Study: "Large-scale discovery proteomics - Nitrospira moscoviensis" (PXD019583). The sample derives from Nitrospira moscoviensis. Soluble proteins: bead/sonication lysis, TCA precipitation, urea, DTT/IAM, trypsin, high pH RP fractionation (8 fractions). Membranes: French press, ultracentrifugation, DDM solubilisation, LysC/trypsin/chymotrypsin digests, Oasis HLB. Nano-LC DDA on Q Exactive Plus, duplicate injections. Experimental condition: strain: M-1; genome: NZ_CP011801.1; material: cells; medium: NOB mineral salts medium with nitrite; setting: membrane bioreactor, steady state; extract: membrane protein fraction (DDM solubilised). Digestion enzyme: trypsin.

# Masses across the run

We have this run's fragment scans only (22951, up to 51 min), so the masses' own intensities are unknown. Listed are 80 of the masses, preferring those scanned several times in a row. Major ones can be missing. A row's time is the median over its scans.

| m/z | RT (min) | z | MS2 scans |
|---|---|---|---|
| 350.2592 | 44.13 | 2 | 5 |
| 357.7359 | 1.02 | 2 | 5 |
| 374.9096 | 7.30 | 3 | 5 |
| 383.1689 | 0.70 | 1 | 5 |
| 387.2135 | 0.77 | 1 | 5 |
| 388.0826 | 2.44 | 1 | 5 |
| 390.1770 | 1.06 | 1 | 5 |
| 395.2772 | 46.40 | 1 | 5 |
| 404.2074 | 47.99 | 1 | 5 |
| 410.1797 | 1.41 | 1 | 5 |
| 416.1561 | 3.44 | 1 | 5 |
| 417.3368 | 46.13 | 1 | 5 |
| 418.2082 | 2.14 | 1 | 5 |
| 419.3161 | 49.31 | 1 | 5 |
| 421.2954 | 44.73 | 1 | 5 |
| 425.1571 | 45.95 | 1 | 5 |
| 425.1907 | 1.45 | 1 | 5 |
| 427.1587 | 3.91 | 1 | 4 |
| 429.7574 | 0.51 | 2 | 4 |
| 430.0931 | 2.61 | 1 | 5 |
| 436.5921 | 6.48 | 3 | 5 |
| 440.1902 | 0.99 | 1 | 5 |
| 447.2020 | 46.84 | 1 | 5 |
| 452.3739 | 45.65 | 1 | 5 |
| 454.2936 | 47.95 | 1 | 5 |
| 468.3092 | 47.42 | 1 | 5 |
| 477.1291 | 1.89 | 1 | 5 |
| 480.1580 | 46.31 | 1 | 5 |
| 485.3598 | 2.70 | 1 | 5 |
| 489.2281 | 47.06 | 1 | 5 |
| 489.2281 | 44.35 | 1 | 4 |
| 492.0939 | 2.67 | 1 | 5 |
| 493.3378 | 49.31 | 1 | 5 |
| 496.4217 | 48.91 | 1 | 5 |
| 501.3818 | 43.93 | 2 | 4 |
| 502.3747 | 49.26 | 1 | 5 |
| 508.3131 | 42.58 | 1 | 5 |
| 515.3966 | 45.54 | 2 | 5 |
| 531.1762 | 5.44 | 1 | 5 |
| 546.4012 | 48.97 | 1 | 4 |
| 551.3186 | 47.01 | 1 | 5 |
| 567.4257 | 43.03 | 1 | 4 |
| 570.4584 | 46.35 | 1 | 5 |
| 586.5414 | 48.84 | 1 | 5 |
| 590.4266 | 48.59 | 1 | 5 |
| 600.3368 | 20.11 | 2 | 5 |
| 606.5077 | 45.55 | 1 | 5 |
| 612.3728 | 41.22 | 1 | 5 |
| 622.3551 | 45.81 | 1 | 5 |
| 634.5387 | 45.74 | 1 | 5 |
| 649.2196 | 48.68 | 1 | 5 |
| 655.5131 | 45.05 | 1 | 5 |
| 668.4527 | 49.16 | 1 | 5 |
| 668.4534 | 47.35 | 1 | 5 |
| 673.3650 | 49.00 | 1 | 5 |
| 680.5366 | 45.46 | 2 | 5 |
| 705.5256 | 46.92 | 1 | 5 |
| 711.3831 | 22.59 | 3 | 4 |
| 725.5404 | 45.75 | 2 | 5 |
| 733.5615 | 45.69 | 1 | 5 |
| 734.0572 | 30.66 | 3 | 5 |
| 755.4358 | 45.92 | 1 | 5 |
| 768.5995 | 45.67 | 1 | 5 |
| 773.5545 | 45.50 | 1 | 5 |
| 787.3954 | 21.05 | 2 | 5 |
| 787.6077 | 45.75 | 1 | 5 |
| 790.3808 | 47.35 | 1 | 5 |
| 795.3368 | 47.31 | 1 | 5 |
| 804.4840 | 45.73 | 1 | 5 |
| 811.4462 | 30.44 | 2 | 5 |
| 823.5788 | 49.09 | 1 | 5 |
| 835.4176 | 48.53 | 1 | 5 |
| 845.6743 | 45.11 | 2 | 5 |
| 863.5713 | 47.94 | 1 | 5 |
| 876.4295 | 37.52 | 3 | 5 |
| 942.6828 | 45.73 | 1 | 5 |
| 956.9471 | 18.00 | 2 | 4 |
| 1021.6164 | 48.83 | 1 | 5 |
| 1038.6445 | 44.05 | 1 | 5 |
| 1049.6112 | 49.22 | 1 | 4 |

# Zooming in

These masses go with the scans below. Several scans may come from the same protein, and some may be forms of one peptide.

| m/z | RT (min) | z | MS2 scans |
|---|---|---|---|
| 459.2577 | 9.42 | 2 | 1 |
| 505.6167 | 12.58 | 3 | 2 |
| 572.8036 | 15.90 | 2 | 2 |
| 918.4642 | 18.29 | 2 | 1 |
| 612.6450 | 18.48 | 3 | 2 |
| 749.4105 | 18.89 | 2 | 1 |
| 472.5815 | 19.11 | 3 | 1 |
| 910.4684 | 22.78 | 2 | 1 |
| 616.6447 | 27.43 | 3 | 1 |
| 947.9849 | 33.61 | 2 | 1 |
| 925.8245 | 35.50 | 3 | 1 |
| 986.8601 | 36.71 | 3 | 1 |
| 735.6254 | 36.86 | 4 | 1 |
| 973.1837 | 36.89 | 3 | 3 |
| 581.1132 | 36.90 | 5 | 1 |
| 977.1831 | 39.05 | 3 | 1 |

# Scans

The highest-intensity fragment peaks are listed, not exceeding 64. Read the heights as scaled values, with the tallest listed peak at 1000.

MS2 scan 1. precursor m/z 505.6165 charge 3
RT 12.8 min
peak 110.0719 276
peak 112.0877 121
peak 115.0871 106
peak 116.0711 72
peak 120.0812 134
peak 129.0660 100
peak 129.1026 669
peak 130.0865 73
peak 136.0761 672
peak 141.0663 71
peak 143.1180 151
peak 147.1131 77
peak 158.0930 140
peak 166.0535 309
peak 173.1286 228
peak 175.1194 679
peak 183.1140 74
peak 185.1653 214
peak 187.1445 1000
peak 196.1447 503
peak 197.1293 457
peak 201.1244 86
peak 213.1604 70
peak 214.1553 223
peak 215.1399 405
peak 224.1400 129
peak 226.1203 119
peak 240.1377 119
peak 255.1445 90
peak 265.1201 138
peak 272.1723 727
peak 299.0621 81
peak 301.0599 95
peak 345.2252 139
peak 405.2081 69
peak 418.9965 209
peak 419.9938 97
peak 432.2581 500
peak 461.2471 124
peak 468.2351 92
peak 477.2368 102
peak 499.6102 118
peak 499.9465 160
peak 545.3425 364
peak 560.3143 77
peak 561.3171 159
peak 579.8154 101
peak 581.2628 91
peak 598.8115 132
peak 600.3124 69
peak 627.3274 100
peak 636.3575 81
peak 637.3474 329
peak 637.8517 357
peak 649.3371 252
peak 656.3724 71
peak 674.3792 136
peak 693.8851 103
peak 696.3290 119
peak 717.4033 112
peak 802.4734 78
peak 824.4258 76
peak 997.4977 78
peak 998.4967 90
Matched peaks:
* 175.1194 = y1
* 345.2252 = y3
* 432.2581 = y4
* 545.3425 = y5
* 674.3792 = y6
* 802.4734 = y7
* 637.3474 = y11++
* 693.8851 = y12++
* 158.0930 = y1-NH3
* 656.3724 = y6-H2O
* 224.1400 = b2-H2O
* 696.3290 = b6-NH3
* 824.4258 = b7-NH3
* 477.2368 = b8-NH3++
* 214.1553 = a2
* 499.6102 = prec-H2O+++
* 499.9465 = prec-NH3+++
* 112.0877 = R-NH3 immonium
* 637.8517 = y11++ M+1
Sequences that fit:
1. QLAERDKELSGLR - 0.99

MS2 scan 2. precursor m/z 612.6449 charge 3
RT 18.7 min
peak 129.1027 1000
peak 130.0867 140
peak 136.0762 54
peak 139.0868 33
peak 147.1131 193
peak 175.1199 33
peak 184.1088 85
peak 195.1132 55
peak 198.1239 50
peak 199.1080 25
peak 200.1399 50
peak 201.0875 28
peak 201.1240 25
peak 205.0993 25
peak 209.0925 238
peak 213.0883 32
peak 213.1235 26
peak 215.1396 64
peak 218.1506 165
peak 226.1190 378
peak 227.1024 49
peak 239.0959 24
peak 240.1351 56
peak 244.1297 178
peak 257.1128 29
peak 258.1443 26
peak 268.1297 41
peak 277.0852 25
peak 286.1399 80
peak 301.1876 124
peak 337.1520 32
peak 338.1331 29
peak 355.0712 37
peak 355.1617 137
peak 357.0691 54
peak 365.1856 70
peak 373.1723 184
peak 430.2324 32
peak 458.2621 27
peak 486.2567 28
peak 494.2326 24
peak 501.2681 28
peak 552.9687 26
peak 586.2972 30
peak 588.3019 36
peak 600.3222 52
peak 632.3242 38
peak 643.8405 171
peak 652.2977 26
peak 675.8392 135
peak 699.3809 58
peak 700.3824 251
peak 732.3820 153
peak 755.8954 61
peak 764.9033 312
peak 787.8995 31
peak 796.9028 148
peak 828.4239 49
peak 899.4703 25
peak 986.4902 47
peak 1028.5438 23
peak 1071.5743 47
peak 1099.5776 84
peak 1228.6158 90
Matched peaks:
* 147.1131 = y1
* 218.1506 = y2
* 365.1856 = y3
* 494.2326 = y4
* 652.2977 = y6
* 632.3242 = y12++
* 675.8392 = y13++
* 732.3820 = y14++
* 796.9028 = y15++
* 244.1297 = b2
* 373.1723 = b3
* 486.2567 = b4
* 129.1027 = y1-H2O
* 130.0867 = y1-NH3
* 200.1399 = y2-H2O
* 201.1240 = y2-NH3
* 301.1876 = y3-CH4SO
* 430.2324 = y4-CH4SO
* 501.2681 = y5-CH4SO
* 588.3019 = y6-CH4SO
* 600.3222 = y12-CH4SO++
* 643.8405 = y13-CH4SO++
* 700.3824 = y14-CH4SO++
* 764.9033 = y15-CH4SO++
* 787.8995 = y15-H2O++
* 226.1190 = b2-H2O
* 227.1024 = b2-NH3
* 355.1617 = b3-H2O
* 458.2621 = a4
* 240.1351 = int(LSG-H2O)
* 258.1443 = int(LSG)
* 286.1399 = int(GDL)
Sequences that fit:
1. DKELSGLRGDLSAEM[Oxidation]AK - 0.99

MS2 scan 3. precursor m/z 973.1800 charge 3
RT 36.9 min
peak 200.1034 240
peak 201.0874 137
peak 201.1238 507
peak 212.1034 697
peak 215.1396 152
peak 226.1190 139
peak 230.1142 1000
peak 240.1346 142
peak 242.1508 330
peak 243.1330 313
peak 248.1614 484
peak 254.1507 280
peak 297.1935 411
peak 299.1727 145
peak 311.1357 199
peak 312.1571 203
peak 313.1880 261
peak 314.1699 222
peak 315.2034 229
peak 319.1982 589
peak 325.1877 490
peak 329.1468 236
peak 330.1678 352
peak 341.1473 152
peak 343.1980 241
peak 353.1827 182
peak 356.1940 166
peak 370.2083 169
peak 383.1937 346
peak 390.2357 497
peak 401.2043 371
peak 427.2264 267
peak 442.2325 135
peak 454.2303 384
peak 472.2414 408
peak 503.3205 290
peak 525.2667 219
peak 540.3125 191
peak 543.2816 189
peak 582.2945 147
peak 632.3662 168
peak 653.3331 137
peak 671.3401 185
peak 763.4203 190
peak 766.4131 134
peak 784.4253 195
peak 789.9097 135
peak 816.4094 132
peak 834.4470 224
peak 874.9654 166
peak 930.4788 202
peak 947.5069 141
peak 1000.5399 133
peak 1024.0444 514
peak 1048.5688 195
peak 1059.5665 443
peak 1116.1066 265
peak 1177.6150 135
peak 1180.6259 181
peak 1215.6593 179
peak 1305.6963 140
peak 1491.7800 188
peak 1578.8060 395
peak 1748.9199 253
Matched peaks:
* 248.1614 = y2
* 319.1982 = y3
* 390.2357 = y4
* 503.3205 = y5
* 632.3662 = y6
* 230.1142 = b3
* 343.1980 = b4
* 472.2414 = b5
* 543.2816 = b6
* 671.3401 = b7
* 784.4253 = b8
* 212.1034 = b3-H2O
* 325.1877 = b4-H2O
* 454.2303 = b5-H2O
* 525.2667 = b6-H2O
* 653.3331 = b7-H2O
* 766.4131 = b8-H2O
* 1578.8060 = b17-H2O
* 315.2034 = a4
* 242.1508 = int(LAG)
* 299.1727 = int(GLQ)
* 311.1357 = int(EAQ-H2O)
* 312.1571 = int(SLE-H2O)
* 313.1880 = int(AQL)
* 314.1699 = int(LEA)
* 329.1468 = int(EAQ)
* 330.1678 = int(SLE)
* 356.1940 = int(GLQG)
* 370.2083 = int(QLAG)
* 401.2043 = int(ASLE)
* 442.2325 = int(LEAQ)
Sequences that fit:
1. AASLEAQLAGLQGISGEKETLAM[Oxidation]ELAATK - 0.90

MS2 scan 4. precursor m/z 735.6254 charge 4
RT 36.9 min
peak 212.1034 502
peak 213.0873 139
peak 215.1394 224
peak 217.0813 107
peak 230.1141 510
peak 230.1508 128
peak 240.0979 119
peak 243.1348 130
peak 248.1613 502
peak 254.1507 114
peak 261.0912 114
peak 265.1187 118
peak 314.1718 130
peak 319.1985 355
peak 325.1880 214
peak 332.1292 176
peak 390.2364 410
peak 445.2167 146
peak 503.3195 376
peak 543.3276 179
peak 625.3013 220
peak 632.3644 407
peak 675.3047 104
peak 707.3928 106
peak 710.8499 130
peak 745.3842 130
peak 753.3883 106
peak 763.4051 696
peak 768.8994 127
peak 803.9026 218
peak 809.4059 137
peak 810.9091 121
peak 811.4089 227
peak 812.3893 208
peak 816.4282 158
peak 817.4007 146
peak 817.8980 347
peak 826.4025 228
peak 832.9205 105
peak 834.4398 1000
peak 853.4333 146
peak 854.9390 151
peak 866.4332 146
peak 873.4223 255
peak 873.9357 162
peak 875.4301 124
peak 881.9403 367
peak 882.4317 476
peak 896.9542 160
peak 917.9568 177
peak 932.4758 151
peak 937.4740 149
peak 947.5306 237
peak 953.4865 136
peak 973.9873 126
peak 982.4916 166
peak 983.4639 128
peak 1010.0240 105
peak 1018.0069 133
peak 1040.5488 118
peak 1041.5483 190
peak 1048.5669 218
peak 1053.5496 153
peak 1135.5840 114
Matched peaks:
* 248.1613 = y2
* 319.1985 = y3
* 390.2364 = y4
* 503.3195 = y5
* 632.3644 = y6
* 763.4051 = y7
* 834.4398 = y8
* 947.5306 = y9
* 1048.5669 = y10
* 866.4332 = y25+++
* 230.1141 = b3
* 881.9403 = b18++
* 230.1508 = y2-H2O
* 816.4282 = y8-H2O
* 212.1034 = b3-H2O
* 325.1880 = b4-H2O
* 873.4223 = b18-NH3++
* 215.1394 = int(TL)
* 243.1348 = int(LE)
* 261.0912 = int(ME)
* 314.1718 = int(LEA)
* 332.1292 = int(AME)
Sequences that fit:
1. AASLEAQLAGLQGISGEKETLAMELAATK + a potassium ion in place of a proton (+37.956 Da) (site open) - 0.40

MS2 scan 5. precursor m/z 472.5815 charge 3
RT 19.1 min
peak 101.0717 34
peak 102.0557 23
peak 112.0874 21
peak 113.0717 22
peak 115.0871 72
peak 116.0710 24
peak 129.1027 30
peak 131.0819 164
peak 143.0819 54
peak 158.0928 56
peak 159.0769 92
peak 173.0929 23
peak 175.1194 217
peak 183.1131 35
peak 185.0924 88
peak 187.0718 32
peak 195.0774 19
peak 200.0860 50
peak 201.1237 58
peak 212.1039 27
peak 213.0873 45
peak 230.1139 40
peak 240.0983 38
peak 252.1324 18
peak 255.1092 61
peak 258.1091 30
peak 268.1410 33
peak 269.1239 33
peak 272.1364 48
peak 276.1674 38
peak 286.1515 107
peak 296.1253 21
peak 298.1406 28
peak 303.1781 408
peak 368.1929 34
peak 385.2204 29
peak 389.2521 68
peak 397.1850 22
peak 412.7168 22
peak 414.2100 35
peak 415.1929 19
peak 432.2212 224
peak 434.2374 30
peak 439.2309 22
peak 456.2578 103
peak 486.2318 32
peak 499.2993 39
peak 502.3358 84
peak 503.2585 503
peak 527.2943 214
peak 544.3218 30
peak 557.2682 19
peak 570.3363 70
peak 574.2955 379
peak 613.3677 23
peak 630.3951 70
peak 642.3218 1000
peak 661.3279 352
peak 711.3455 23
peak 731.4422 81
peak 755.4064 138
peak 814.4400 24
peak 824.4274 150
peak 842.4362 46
Matched peaks:
* 175.1194 = y1
* 303.1781 = y2
* 432.2212 = y3
* 503.2585 = y4
* 252.1324 = y4++
* 574.2955 = y5
* 661.3279 = y6
* 434.2374 = y12+++
* 272.1364 = b2
* 385.2204 = b3
* 456.2578 = b4
* 527.2943 = b5
* 642.3218 = b6
* 755.4064 = b7
* 842.4362 = b8
* 158.0928 = y1-NH3
* 286.1515 = y2-NH3
* 414.2100 = y3-H2O
* 415.1929 = y3-NH3
* 486.2318 = y4-NH3
* 557.2682 = y5-NH3
* 255.1092 = b2-NH3
* 368.1929 = b3-NH3
* 439.2309 = b4-NH3
* 824.4274 = b8-H2O
* 412.7168 = b8-H2O++
* 499.2993 = a5
* 814.4400 = a8
* 115.0871 = int(AA-CO)
* 131.0819 = int(SA-CO)
* 143.0819 = int(AA)
* 159.0769 = int(SA)
* 183.1131 = int(LS-H2O)
* 187.0718 = int(AD)
* 201.1237 = int(LS)
* 212.1039 = int(SAA-H2O)
* 230.1139 = int(SAA)
* 240.0983 = int(EQ-H2O)
* 258.1091 = int(EQ)
* 101.0717 = Q immonium
* 102.0557 = E immonium
* 112.0874 = R-NH3 immonium
Sequences that fit:
1. DRLAADLSAAEQR - 0.99

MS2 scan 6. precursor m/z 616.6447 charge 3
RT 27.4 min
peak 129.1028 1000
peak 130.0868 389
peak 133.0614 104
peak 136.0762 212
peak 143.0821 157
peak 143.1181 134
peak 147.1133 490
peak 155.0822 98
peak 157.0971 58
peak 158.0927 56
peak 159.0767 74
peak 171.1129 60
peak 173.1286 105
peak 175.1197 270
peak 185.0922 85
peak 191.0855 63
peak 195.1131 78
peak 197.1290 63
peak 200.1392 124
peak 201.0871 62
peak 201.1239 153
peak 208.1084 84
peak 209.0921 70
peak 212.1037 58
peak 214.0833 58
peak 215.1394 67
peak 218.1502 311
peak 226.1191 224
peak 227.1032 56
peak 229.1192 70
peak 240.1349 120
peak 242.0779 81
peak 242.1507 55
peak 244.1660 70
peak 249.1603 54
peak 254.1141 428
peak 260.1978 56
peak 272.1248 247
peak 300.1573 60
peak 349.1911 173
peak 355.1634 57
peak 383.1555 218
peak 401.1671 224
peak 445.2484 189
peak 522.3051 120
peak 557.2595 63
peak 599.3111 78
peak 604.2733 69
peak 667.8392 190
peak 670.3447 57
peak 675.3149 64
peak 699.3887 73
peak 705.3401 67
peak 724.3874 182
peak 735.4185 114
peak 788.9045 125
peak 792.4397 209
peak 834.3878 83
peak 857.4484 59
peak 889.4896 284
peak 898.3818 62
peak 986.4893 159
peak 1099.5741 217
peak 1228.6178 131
Matched peaks:
* 147.1133 = y1
* 218.1502 = y2
* 349.1911 = y3
* 667.8392 = y13++
* 724.3874 = y14++
* 788.9045 = y15++
* 272.1248 = b2
* 401.1671 = b3
* 201.0871 = b3++
* 129.1028 = y1-H2O
* 130.0868 = y1-NH3
* 200.1392 = y2-H2O
* 201.1239 = y2-NH3
* 254.1141 = b2-H2O
* 383.1555 = b3-H2O
Sequences that fit:
1. [Formyl]-DKELSGLRGDLSAEMAK - 0.40

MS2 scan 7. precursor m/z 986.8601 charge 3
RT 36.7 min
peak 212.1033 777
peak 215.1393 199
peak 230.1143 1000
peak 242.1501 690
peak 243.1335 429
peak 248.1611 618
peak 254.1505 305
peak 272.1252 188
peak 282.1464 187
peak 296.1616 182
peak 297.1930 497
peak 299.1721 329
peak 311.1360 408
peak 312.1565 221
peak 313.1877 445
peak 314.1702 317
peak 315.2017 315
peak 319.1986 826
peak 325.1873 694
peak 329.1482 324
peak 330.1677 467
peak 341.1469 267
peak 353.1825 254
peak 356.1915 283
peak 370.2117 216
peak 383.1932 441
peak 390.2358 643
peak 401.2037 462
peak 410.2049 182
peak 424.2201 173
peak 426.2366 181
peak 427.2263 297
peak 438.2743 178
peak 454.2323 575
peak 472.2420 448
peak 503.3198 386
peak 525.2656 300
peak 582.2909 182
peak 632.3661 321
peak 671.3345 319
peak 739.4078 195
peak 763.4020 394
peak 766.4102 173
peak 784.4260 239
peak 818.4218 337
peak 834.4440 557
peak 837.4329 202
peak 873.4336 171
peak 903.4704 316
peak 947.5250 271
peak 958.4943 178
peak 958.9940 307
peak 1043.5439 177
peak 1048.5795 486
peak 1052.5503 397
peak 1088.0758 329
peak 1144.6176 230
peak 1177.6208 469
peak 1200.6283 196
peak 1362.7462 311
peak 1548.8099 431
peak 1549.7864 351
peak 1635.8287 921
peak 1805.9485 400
Against scan 3, the neutral mass is about 41.04 Da heavier. Recurring here: that scan's b5, b7, b8, y2, y3, y4, y5 and y6.
Matched peaks:
* 248.1611 = y2
* 319.1986 = y3
* 390.2358 = y4
* 503.3198 = y5
* 632.3661 = y6
* 763.4020 = y7
* 834.4440 = y8
* 947.5250 = y9
* 1048.5795 = y10
* 1177.6208 = y11
* 1362.7462 = y12
* 1548.8099 = y14
* 1635.8287 = y15
* 818.4218 = y15++
* 1805.9485 = y17
* 903.4704 = y17++
* 1052.5503 = y20++
* 1088.0758 = y21++
* 1144.6176 = y22++
* 230.1143 = b3
* 472.2420 = b5
* 671.3345 = b7
* 784.4260 = b8
* 958.4943 = y18-H2O++
* 958.9940 = y18-NH3++
* 1043.5439 = y20-H2O++
* 212.1033 = b3-H2O
* 325.1873 = b4-H2O
* 454.2323 = b5-H2O
* 525.2656 = b6-H2O
* 766.4102 = b8-H2O
* 215.1393 = int(TL)
* 242.1501 = int(QL)
* 243.1335 = int(LE)
* 296.1616 = int(LEA-H2O)
* 299.1721 = int(GLQ)
* 311.1360 = int(EAQ-H2O)
* 312.1565 = int(SLE-H2O)
* 313.1877 = int(AQL)
* 314.1702 = int(LEA)
* 329.1482 = int(EAQ)
* 330.1677 = int(SLE)
* 356.1915 = int(GLQG)
* 370.2117 = int(QLAG)
* 401.2037 = int(ASLE)
Sequences that fit:
1. AASLEAQLAGLQGISGEK[Carbamidomethyl]ETLAMELAATK - 0.85

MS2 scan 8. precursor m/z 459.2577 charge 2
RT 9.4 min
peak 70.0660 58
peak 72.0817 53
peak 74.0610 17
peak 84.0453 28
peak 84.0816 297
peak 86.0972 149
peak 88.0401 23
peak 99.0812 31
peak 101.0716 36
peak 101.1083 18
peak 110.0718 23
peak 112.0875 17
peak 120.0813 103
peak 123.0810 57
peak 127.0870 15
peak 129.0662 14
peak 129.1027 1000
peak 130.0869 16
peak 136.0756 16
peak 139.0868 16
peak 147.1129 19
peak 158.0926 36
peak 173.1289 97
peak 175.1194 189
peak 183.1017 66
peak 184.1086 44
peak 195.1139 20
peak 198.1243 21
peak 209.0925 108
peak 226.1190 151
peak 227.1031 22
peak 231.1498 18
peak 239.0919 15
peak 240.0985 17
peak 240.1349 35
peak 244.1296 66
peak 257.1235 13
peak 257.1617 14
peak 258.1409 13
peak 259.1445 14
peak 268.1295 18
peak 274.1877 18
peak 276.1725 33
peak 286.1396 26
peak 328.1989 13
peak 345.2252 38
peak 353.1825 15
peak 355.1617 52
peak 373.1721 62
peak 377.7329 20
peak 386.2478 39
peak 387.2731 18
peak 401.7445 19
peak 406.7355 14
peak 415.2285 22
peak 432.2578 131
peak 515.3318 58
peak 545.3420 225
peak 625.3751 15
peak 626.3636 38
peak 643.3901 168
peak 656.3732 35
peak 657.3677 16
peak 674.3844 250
Relative to scan 1, this peptide measures about 597.33 Da lighter. Recurring here: that scan's y1, y3, y4, y5 and y6.
Matched peaks:
* 175.1194 = y1
* 345.2252 = y3
* 432.2578 = y4
* 545.3420 = y5
* 674.3844 = y6
* 401.7445 = y7++
* 244.1296 = b2
* 373.1721 = b3
* 158.0926 = y1-NH3
* 328.1989 = y3-NH3
* 415.2285 = y4-NH3
* 656.3732 = y6-H2O
* 226.1190 = b2-H2O
* 227.1031 = b2-NH3
* 355.1617 = b3-H2O
* 88.0401 = a1
* 84.0453 = E-H2O immonium
* 84.0816 = K-NH3 immonium
* 86.0972 = L/I immonium
* 101.1083 = K immonium
* 112.0875 = R-NH3 immonium
Sequences that fit:
1. DKELSGLR - 0.99

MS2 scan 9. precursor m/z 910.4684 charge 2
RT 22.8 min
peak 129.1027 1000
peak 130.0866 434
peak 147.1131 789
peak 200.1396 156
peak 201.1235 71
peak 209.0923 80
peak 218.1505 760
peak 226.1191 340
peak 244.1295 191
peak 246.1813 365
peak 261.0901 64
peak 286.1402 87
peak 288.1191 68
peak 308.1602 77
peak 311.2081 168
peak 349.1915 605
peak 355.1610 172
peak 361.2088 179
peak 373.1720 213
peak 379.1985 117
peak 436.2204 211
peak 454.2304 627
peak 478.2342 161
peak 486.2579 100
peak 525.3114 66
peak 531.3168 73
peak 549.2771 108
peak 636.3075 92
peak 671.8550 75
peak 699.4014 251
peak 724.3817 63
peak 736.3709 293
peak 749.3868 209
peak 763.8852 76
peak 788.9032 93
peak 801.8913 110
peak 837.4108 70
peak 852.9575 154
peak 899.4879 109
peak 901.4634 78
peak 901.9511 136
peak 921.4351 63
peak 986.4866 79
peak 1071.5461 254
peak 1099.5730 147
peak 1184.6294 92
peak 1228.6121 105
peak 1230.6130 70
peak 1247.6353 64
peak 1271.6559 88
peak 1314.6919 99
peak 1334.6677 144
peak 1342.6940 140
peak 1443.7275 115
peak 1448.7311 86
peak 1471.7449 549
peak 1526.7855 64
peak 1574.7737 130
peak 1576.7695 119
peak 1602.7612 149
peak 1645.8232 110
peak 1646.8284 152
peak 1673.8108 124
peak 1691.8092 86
Against scan 2, the neutral mass is about 15.99 Da lighter. Shared peaks include scan 2's b2, b3, b4, y1 and y2. Shifted by that mass, divided by the ion's charge: that scan's y3 to 349.1915, y4 to 478.2342, y6 to 636.3075, y14++ to 724.3817, y15++ to 788.9032.
Matched peaks:
* 147.1131 = y1
* 218.1505 = y2
* 349.1915 = y3
* 478.2342 = y4
* 549.2771 = y5
* 636.3075 = y6
* 749.3868 = y7
* 921.4351 = y9
* 1247.6353 = y12
* 1334.6677 = y13
* 724.3817 = y14++
* 788.9032 = y15++
* 852.9575 = y16++
* 244.1295 = b2
* 373.1720 = b3
* 486.2579 = b4
* 899.4879 = b8
* 1071.5461 = b10
* 1184.6294 = b11
* 1271.6559 = b12
* 1342.6940 = b13
* 671.8550 = b13++
* 1471.7449 = b14
* 736.3709 = b14++
* 1602.7612 = b15
* 801.8913 = b15++
* 1673.8108 = b16
* 837.4108 = b16++
* 129.1027 = y1-H2O
* 130.0866 = y1-NH3
* 200.1396 = y2-H2O
* 201.1235 = y2-NH3
* 1230.6130 = y12-NH3
* 226.1191 = b2-H2O
* 355.1610 = b3-H2O
* 1645.8232 = a16
* 901.4634 = prec-H2O++
* 901.9511 = prec-NH3++
* 261.0901 = int(EM)
* 286.1402 = int(GDL)
* 288.1191 = int(SAE)
* 1646.8284 = a16 M+1
Sequences that fit:
1. DKELSGLRGDLSAEMAK - 0.99

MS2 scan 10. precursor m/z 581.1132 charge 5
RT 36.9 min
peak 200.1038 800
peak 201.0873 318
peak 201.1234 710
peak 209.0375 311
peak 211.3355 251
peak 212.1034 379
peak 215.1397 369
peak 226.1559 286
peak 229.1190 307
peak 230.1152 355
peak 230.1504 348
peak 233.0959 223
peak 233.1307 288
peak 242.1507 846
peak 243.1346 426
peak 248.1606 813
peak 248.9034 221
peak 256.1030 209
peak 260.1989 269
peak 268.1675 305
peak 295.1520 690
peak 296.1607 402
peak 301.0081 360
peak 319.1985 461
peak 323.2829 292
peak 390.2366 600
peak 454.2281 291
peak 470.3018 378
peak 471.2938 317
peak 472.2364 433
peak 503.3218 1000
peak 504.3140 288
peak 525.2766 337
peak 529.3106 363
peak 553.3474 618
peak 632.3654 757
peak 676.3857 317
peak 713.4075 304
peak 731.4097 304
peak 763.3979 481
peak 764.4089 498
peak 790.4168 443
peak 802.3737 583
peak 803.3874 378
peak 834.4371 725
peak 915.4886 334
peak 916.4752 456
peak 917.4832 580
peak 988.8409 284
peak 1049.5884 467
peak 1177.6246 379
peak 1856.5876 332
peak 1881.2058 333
Relative to scan 3, this peptide measures about 15.99 Da lighter. Recurring here: scan 3's b3, b5, y2, y3, y4, y5 and y6.
Matched peaks:
* 248.1606 = y2
* 319.1985 = y3
* 390.2366 = y4
* 503.3218 = y5
* 632.3654 = y6
* 763.3979 = y7
* 834.4371 = y8
* 1177.6246 = y11
* 230.1152 = b3
* 472.2364 = b5
* 230.1504 = y2-H2O
* 212.1034 = b3-H2O
* 454.2281 = b5-H2O
* 525.2766 = b6-H2O
* 242.1507 = int(LAG)
Sequences that fit:
1. AASLEAQLAGLQGISGEKETLAMELAATK - 0.90

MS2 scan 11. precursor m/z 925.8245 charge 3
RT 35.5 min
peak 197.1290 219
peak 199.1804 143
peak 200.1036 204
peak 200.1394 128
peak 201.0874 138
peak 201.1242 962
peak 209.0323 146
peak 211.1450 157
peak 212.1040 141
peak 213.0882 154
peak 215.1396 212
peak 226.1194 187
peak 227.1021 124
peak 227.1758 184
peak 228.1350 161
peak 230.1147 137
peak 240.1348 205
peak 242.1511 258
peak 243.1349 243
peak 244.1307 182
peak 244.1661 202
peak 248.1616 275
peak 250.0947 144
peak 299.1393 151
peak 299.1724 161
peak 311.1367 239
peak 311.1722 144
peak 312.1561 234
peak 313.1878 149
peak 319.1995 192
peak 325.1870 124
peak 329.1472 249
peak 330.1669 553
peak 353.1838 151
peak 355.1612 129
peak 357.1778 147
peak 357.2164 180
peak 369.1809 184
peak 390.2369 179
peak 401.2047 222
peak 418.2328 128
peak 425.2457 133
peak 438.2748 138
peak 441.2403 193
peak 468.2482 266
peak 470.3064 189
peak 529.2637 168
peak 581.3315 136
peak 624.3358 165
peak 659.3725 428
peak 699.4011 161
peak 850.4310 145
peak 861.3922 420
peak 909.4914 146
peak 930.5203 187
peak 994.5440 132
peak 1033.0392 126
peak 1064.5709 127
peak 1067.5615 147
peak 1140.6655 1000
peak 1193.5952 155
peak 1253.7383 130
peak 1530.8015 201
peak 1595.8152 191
Against scan 3, this peptide measures about 142.07 Da lighter. Shared peaks include that scan's y2, y3 and y4. Moved by the same mass: that scan's b5 to 330.1669 (b3 here), b6 to 401.2047 (b4 here), b7 to 529.2637 (b5 here).
Matched peaks:
* 248.1616 = y2
* 319.1995 = y3
* 390.2369 = y4
* 850.4310 = y8
* 1064.5709 = y10
* 1067.5615 = y21++
* 201.1242 = b2
* 330.1669 = b3
* 401.2047 = b4
* 529.2637 = b5
* 1530.8015 = y15-CH4SO
* 312.1561 = b3-H2O
* 624.3358 = b6-H2O
* 226.1194 = int(AAT-H2O)
* 242.1511 = int(LAG)
* 244.1307 = int(AAT)
* 299.1724 = int(GLQ)
* 311.1367 = int(EAQ-H2O)
* 313.1878 = int(AQL)
* 329.1472 = int(EAQ)
* 357.2164 = int(LAAT)
Sequences that fit:
1. SLEAQLAGLQGISGEKETLAM[Oxidation]ELAATK - 0.90

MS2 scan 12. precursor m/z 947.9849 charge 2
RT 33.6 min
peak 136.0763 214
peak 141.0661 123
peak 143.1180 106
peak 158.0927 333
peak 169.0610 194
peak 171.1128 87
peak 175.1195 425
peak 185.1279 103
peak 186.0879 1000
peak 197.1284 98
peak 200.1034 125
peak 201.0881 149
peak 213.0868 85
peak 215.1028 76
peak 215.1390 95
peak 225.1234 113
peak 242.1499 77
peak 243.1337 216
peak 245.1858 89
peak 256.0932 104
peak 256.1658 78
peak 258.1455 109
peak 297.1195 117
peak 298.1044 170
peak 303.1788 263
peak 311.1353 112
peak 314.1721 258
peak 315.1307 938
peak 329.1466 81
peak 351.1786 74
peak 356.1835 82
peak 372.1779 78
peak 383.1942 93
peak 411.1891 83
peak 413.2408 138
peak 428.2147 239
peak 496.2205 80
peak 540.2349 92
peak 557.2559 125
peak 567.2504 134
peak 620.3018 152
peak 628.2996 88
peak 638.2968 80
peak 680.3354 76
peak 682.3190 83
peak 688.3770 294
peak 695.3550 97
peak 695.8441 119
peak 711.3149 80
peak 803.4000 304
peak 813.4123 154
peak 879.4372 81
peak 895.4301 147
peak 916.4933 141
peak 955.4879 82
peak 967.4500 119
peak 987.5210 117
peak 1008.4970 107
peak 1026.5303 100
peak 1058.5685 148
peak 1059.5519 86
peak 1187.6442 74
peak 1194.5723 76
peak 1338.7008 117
Matched peaks:
* 245.1858 = y2
* 813.4123 = y8
* 955.4879 = y10
* 1026.5303 = y11
* 1338.7008 = y14
* 186.0879 = b2
* 315.1307 = b3
* 428.2147 = b4
* 557.2559 = b5
* 628.2996 = b6
* 169.0610 = b2-NH3
* 297.1195 = b3-H2O
* 298.1044 = b3-NH3
* 411.1891 = b4-NH3
* 540.2349 = b5-NH3
* 158.0927 = a2
* 256.1658 = int(LAA)
* 258.1455 = int(SGL)
* 311.1353 = int(EAQ-H2O)
* 314.1721 = int(AEL)
* 329.1466 = int(EAQ)
* 351.1786 = int(AAAH)
* 372.1779 = int(ELE)
Sequences that fit:
1. NAELEAQLAAAHSEASGLL - 0.99

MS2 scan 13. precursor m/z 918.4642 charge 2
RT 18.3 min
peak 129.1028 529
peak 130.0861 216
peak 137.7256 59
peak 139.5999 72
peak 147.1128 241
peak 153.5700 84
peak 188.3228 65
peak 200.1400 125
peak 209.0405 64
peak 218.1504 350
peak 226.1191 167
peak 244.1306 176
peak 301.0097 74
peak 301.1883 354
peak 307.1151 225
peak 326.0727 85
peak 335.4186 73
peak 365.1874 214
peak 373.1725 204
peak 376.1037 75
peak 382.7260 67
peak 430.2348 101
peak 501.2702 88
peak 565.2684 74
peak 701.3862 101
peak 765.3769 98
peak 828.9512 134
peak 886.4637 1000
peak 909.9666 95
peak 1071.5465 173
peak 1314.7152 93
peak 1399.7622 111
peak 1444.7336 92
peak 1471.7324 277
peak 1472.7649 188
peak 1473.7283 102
Same neutral mass as scan 2, at another charge and at about the same time. Shared peaks include that scan's b2, b3, y1, y2 and y3.
Matched peaks:
* 147.1128 = y1
* 218.1504 = y2
* 365.1874 = y3
* 565.2684 = y5
* 765.3769 = y7
* 244.1306 = b2
* 373.1725 = b3
* 1071.5465 = b10
* 1471.7324 = b14
* 129.1028 = y1-H2O
* 130.0861 = y1-NH3
* 200.1400 = y2-H2O
* 301.1883 = y3-CH4SO
* 501.2702 = y5-CH4SO
* 701.3862 = y7-CH4SO
* 1399.7622 = y14-CH4SO
* 226.1191 = b2-H2O
* 886.4637 = prec-CH4SO++
* 909.9666 = prec-NH3++
Sequences that fit:
1. DKELSGLRGDLSAEM[Oxidation]AK - 0.90

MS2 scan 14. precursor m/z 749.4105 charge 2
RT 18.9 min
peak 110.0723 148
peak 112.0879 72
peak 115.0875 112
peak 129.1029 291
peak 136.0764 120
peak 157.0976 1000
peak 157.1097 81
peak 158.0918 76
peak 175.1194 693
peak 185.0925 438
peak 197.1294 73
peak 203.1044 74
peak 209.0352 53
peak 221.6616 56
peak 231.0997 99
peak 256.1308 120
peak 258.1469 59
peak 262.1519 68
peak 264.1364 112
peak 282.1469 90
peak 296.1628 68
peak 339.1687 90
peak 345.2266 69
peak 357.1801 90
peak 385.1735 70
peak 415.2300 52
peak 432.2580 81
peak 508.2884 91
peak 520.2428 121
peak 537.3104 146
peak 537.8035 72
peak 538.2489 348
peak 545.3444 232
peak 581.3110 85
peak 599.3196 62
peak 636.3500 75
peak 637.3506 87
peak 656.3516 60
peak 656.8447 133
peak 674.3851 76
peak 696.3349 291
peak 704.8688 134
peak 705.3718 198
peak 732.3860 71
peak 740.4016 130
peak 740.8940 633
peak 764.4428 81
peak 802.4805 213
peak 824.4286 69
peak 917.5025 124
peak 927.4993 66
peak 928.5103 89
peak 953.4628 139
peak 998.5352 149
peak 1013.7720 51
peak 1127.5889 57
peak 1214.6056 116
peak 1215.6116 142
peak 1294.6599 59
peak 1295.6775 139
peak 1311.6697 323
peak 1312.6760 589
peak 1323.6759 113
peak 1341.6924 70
Against scan 1, this peptide measures about 17.02 Da lighter. Recurring here: that scan's y1, y3, y4, y5, y6, y7 and y11++.
Matched peaks:
* 175.1194 = y1
* 345.2266 = y3
* 432.2580 = y4
* 545.3444 = y5
* 674.3851 = y6
* 802.4805 = y7
* 917.5025 = y8
* 537.3104 = y9++
* 637.3506 = y11++
* 296.1628 = b3
* 581.3110 = b5
* 696.3349 = b6
* 824.4286 = b7
* 953.4628 = b8
* 1323.6759 = b12
* 157.1097 = y1-H2O
* 158.0918 = y1-NH3
* 415.2300 = y4-NH3
* 197.1294 = a2
* 740.4016 = prec-H2O++
* 740.8940 = prec-NH3++
* 258.1469 = int(LSG)
* 112.0879 = R-NH3 immonium
Sequences that fit:
1. [Gln->pyro-Glu]-QLAERDKELSGLR - 0.99
Probably co-isolated: SPPSEAYKQFVSR, 2+, precursor 748.38. Ions: b2 185.0925, y2 262.1519, b3 282.1469, y4 508.2884, y5 636.3500, y6 764.4428, y9 1127.5889, y11 1311.6697

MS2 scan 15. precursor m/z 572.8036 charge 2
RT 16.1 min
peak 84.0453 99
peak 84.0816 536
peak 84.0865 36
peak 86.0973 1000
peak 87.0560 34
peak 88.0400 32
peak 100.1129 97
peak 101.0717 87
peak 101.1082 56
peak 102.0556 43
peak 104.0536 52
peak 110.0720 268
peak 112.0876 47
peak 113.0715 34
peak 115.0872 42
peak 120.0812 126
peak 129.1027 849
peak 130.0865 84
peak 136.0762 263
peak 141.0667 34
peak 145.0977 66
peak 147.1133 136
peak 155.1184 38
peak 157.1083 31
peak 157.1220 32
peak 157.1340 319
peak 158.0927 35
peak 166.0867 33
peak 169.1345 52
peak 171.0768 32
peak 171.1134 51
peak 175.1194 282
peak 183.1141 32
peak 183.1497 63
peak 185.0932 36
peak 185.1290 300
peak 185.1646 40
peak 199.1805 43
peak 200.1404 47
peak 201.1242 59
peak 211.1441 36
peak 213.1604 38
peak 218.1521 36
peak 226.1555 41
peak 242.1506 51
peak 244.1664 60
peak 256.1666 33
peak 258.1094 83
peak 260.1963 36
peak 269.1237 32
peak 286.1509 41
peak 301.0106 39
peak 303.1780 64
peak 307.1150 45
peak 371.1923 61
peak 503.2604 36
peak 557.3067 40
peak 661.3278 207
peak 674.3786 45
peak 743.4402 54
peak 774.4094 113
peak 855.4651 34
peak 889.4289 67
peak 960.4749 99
Against scan 5, the neutral mass is about 271.13 Da lighter. Shared peaks include scan 5's y1, y2, y4 and y6. Moved by the same mass: scan 5's b4 to 185.1290 (b2 here), b5 to 256.1666 (b3 here), b6 to 371.1923 (b4 here).
Matched peaks:
* 175.1194 = y1
* 303.1780 = y2
* 503.2604 = y4
* 661.3278 = y6
* 774.4094 = y7
* 889.4289 = y8
* 960.4749 = y9
* 185.1290 = b2
* 256.1666 = b3
* 371.1923 = b4
* 157.1083 = y1-H2O
* 158.0927 = y1-NH3
* 286.1509 = y2-NH3
* 157.1340 = a2
* 258.1094 = int(AAD)
* 84.0453 = E-H2O immonium
* 86.0973 = L/I immonium
* 88.0400 = D immonium
* 101.0717 = Q immonium
* 102.0556 = E immonium
* 112.0876 = R-NH3 immonium
Sequences that fit:
1. LAADLSAAEQR - 0.99

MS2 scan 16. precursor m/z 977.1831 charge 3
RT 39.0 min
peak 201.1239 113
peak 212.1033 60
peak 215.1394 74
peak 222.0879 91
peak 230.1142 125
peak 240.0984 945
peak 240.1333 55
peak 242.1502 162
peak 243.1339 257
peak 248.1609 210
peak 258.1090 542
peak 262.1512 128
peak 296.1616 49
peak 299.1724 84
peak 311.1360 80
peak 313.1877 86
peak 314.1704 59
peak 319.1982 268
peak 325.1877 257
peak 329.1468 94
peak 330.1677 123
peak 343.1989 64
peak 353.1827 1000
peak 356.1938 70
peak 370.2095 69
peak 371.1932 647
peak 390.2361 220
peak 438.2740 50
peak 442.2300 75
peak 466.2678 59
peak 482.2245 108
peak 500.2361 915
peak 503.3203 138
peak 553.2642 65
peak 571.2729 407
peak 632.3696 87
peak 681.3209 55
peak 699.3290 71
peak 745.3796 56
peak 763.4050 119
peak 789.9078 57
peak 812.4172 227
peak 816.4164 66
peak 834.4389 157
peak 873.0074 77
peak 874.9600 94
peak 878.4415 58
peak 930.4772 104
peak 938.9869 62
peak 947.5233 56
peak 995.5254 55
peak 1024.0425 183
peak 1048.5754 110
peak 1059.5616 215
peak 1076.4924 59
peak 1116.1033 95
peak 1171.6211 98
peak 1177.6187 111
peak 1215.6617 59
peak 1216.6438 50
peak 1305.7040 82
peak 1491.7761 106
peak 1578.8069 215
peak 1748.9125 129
Relative to scan 10, this peptide measures about 28.00 Da heavier. Shared peaks include scan 10's y2, y3, y4, y5, y7, y8 and y11. Moved by the same mass: scan 10's b3 to 258.1090, b5 to 500.2361.
Matched peaks:
* 248.1609 = y2
* 319.1982 = y3
* 390.2361 = y4
* 503.3203 = y5
* 763.4050 = y7
* 834.4389 = y8
* 947.5233 = y9
* 1048.5754 = y10
* 1177.6187 = y11
* 1305.7040 = y12
* 1491.7761 = y14
* 1578.8069 = y15
* 789.9078 = y15++
* 1748.9125 = y17
* 874.9600 = y17++
* 938.9869 = y18++
* 995.5254 = y19++
* 1024.0425 = y20++
* 1059.5616 = y21++
* 1116.1033 = y22++
* 1215.6617 = y24++
* 258.1090 = b3
* 371.1932 = b4
* 500.2361 = b5
* 571.2729 = b6
* 699.3290 = b7
* 812.4172 = b8
* 930.4772 = y18-NH3++
* 1171.6211 = y23-NH3++
* 240.0984 = b3-H2O
* 353.1827 = b4-H2O
* 482.2245 = b5-H2O
* 553.2642 = b6-H2O
* 681.3209 = b7-H2O
* 230.1142 = a3
* 343.1989 = a4
* 201.1239 = int(SL)
* 215.1394 = int(TL)
* 242.1502 = int(QL)
* 243.1339 = int(LE)
* 296.1616 = int(LEA-H2O)
* 299.1724 = int(GLQ)
* 311.1360 = int(EAQ-H2O)
* 313.1877 = int(AQL)
* 314.1704 = int(LEA)
* 329.1468 = int(EAQ)
* 330.1677 = int(SLE)
* 356.1938 = int(GLQG)
* 370.2095 = int(QLAG)
* 442.2300 = int(LEAQ)
Sequences that fit:
1. [Formyl]-AASLEAQLAGLQGISGEKETLAMELAATK - 0.90

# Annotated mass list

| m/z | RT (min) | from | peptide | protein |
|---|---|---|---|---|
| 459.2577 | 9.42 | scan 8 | DKELSGLR | Putative Outer membrane protein, OmpA/MotB family (A0A0K2G6R5) |
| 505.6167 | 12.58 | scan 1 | QLAERDKELSGLR | Putative Outer membrane protein, OmpA/MotB family (A0A0K2G6R5) |
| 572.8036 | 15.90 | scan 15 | LAADLSAAEQR | Putative Outer membrane protein, OmpA/MotB family (A0A0K2G6R5) |
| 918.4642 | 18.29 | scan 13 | DKELSGLRGDLSAEM[Oxidation]AK | Putative Outer membrane protein, OmpA/MotB family (A0A0K2G6R5) |
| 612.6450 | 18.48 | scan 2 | DKELSGLRGDLSAEM[Oxidation]AK | Putative Outer membrane protein, OmpA/MotB family (A0A0K2G6R5) |
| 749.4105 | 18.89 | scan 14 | [Gln->pyro-Glu]-QLAERDKELSGLR | Putative Outer membrane protein, OmpA/MotB family (A0A0K2G6R5) |
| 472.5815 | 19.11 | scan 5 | DRLAADLSAAEQR | Putative Outer membrane protein, OmpA/MotB family (A0A0K2G6R5) |
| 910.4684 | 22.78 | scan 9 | DKELSGLRGDLSAEMAK | Putative Outer membrane protein, OmpA/MotB family (A0A0K2G6R5) |
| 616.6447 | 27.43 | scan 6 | [Formyl]-DKELSGLRGDLSAEMAK (only a guess) | Putative Outer membrane protein, OmpA/MotB family (A0A0K2G6R5), if the peptide is right |
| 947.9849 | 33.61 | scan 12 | NAELEAQLAAAHSEASGLL | Putative Outer membrane protein, OmpA/MotB family (A0A0K2G6R5) |
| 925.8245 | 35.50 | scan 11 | SLEAQLAGLQGISGEKETLAM[Oxidation]ELAATK | Putative Outer membrane protein, OmpA/MotB family (A0A0K2G6R5) |
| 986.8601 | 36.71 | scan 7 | AASLEAQLAGLQGISGEK[Carbamidomethyl]ETLAMELAATK | Putative Outer membrane protein, OmpA/MotB family (A0A0K2G6R5) |
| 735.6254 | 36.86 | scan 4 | AASLEAQLAGLQGISGEKETLAMELAATK, carrying a potassium ion in place of a proton (+37.956 Da) at an undetermined site (only a guess) | Putative Outer membrane protein, OmpA/MotB family (A0A0K2G6R5), if the peptide is right |
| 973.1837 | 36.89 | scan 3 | AASLEAQLAGLQGISGEKETLAM[Oxidation]ELAATK | Putative Outer membrane protein, OmpA/MotB family (A0A0K2G6R5) |
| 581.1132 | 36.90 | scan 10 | AASLEAQLAGLQGISGEKETLAMELAATK | Putative Outer membrane protein, OmpA/MotB family (A0A0K2G6R5) |
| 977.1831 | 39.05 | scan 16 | [Formyl]-AASLEAQLAGLQGISGEKETLAMELAATK | Putative Outer membrane protein, OmpA/MotB family (A0A0K2G6R5) |

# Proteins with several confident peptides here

- Scans 1, 2, 3, 5, 7, 8, 9, 10, 11, 12, 13, 14, 15 and 16: 8 peptides of Putative Outer membrane protein, OmpA/MotB family (NITMOv2_0198, A0A0K2G6R5). These scans cover residues 172-190, 197-238 and 247-268 of its 415 residues. Scans 4 and 6 may belong here too.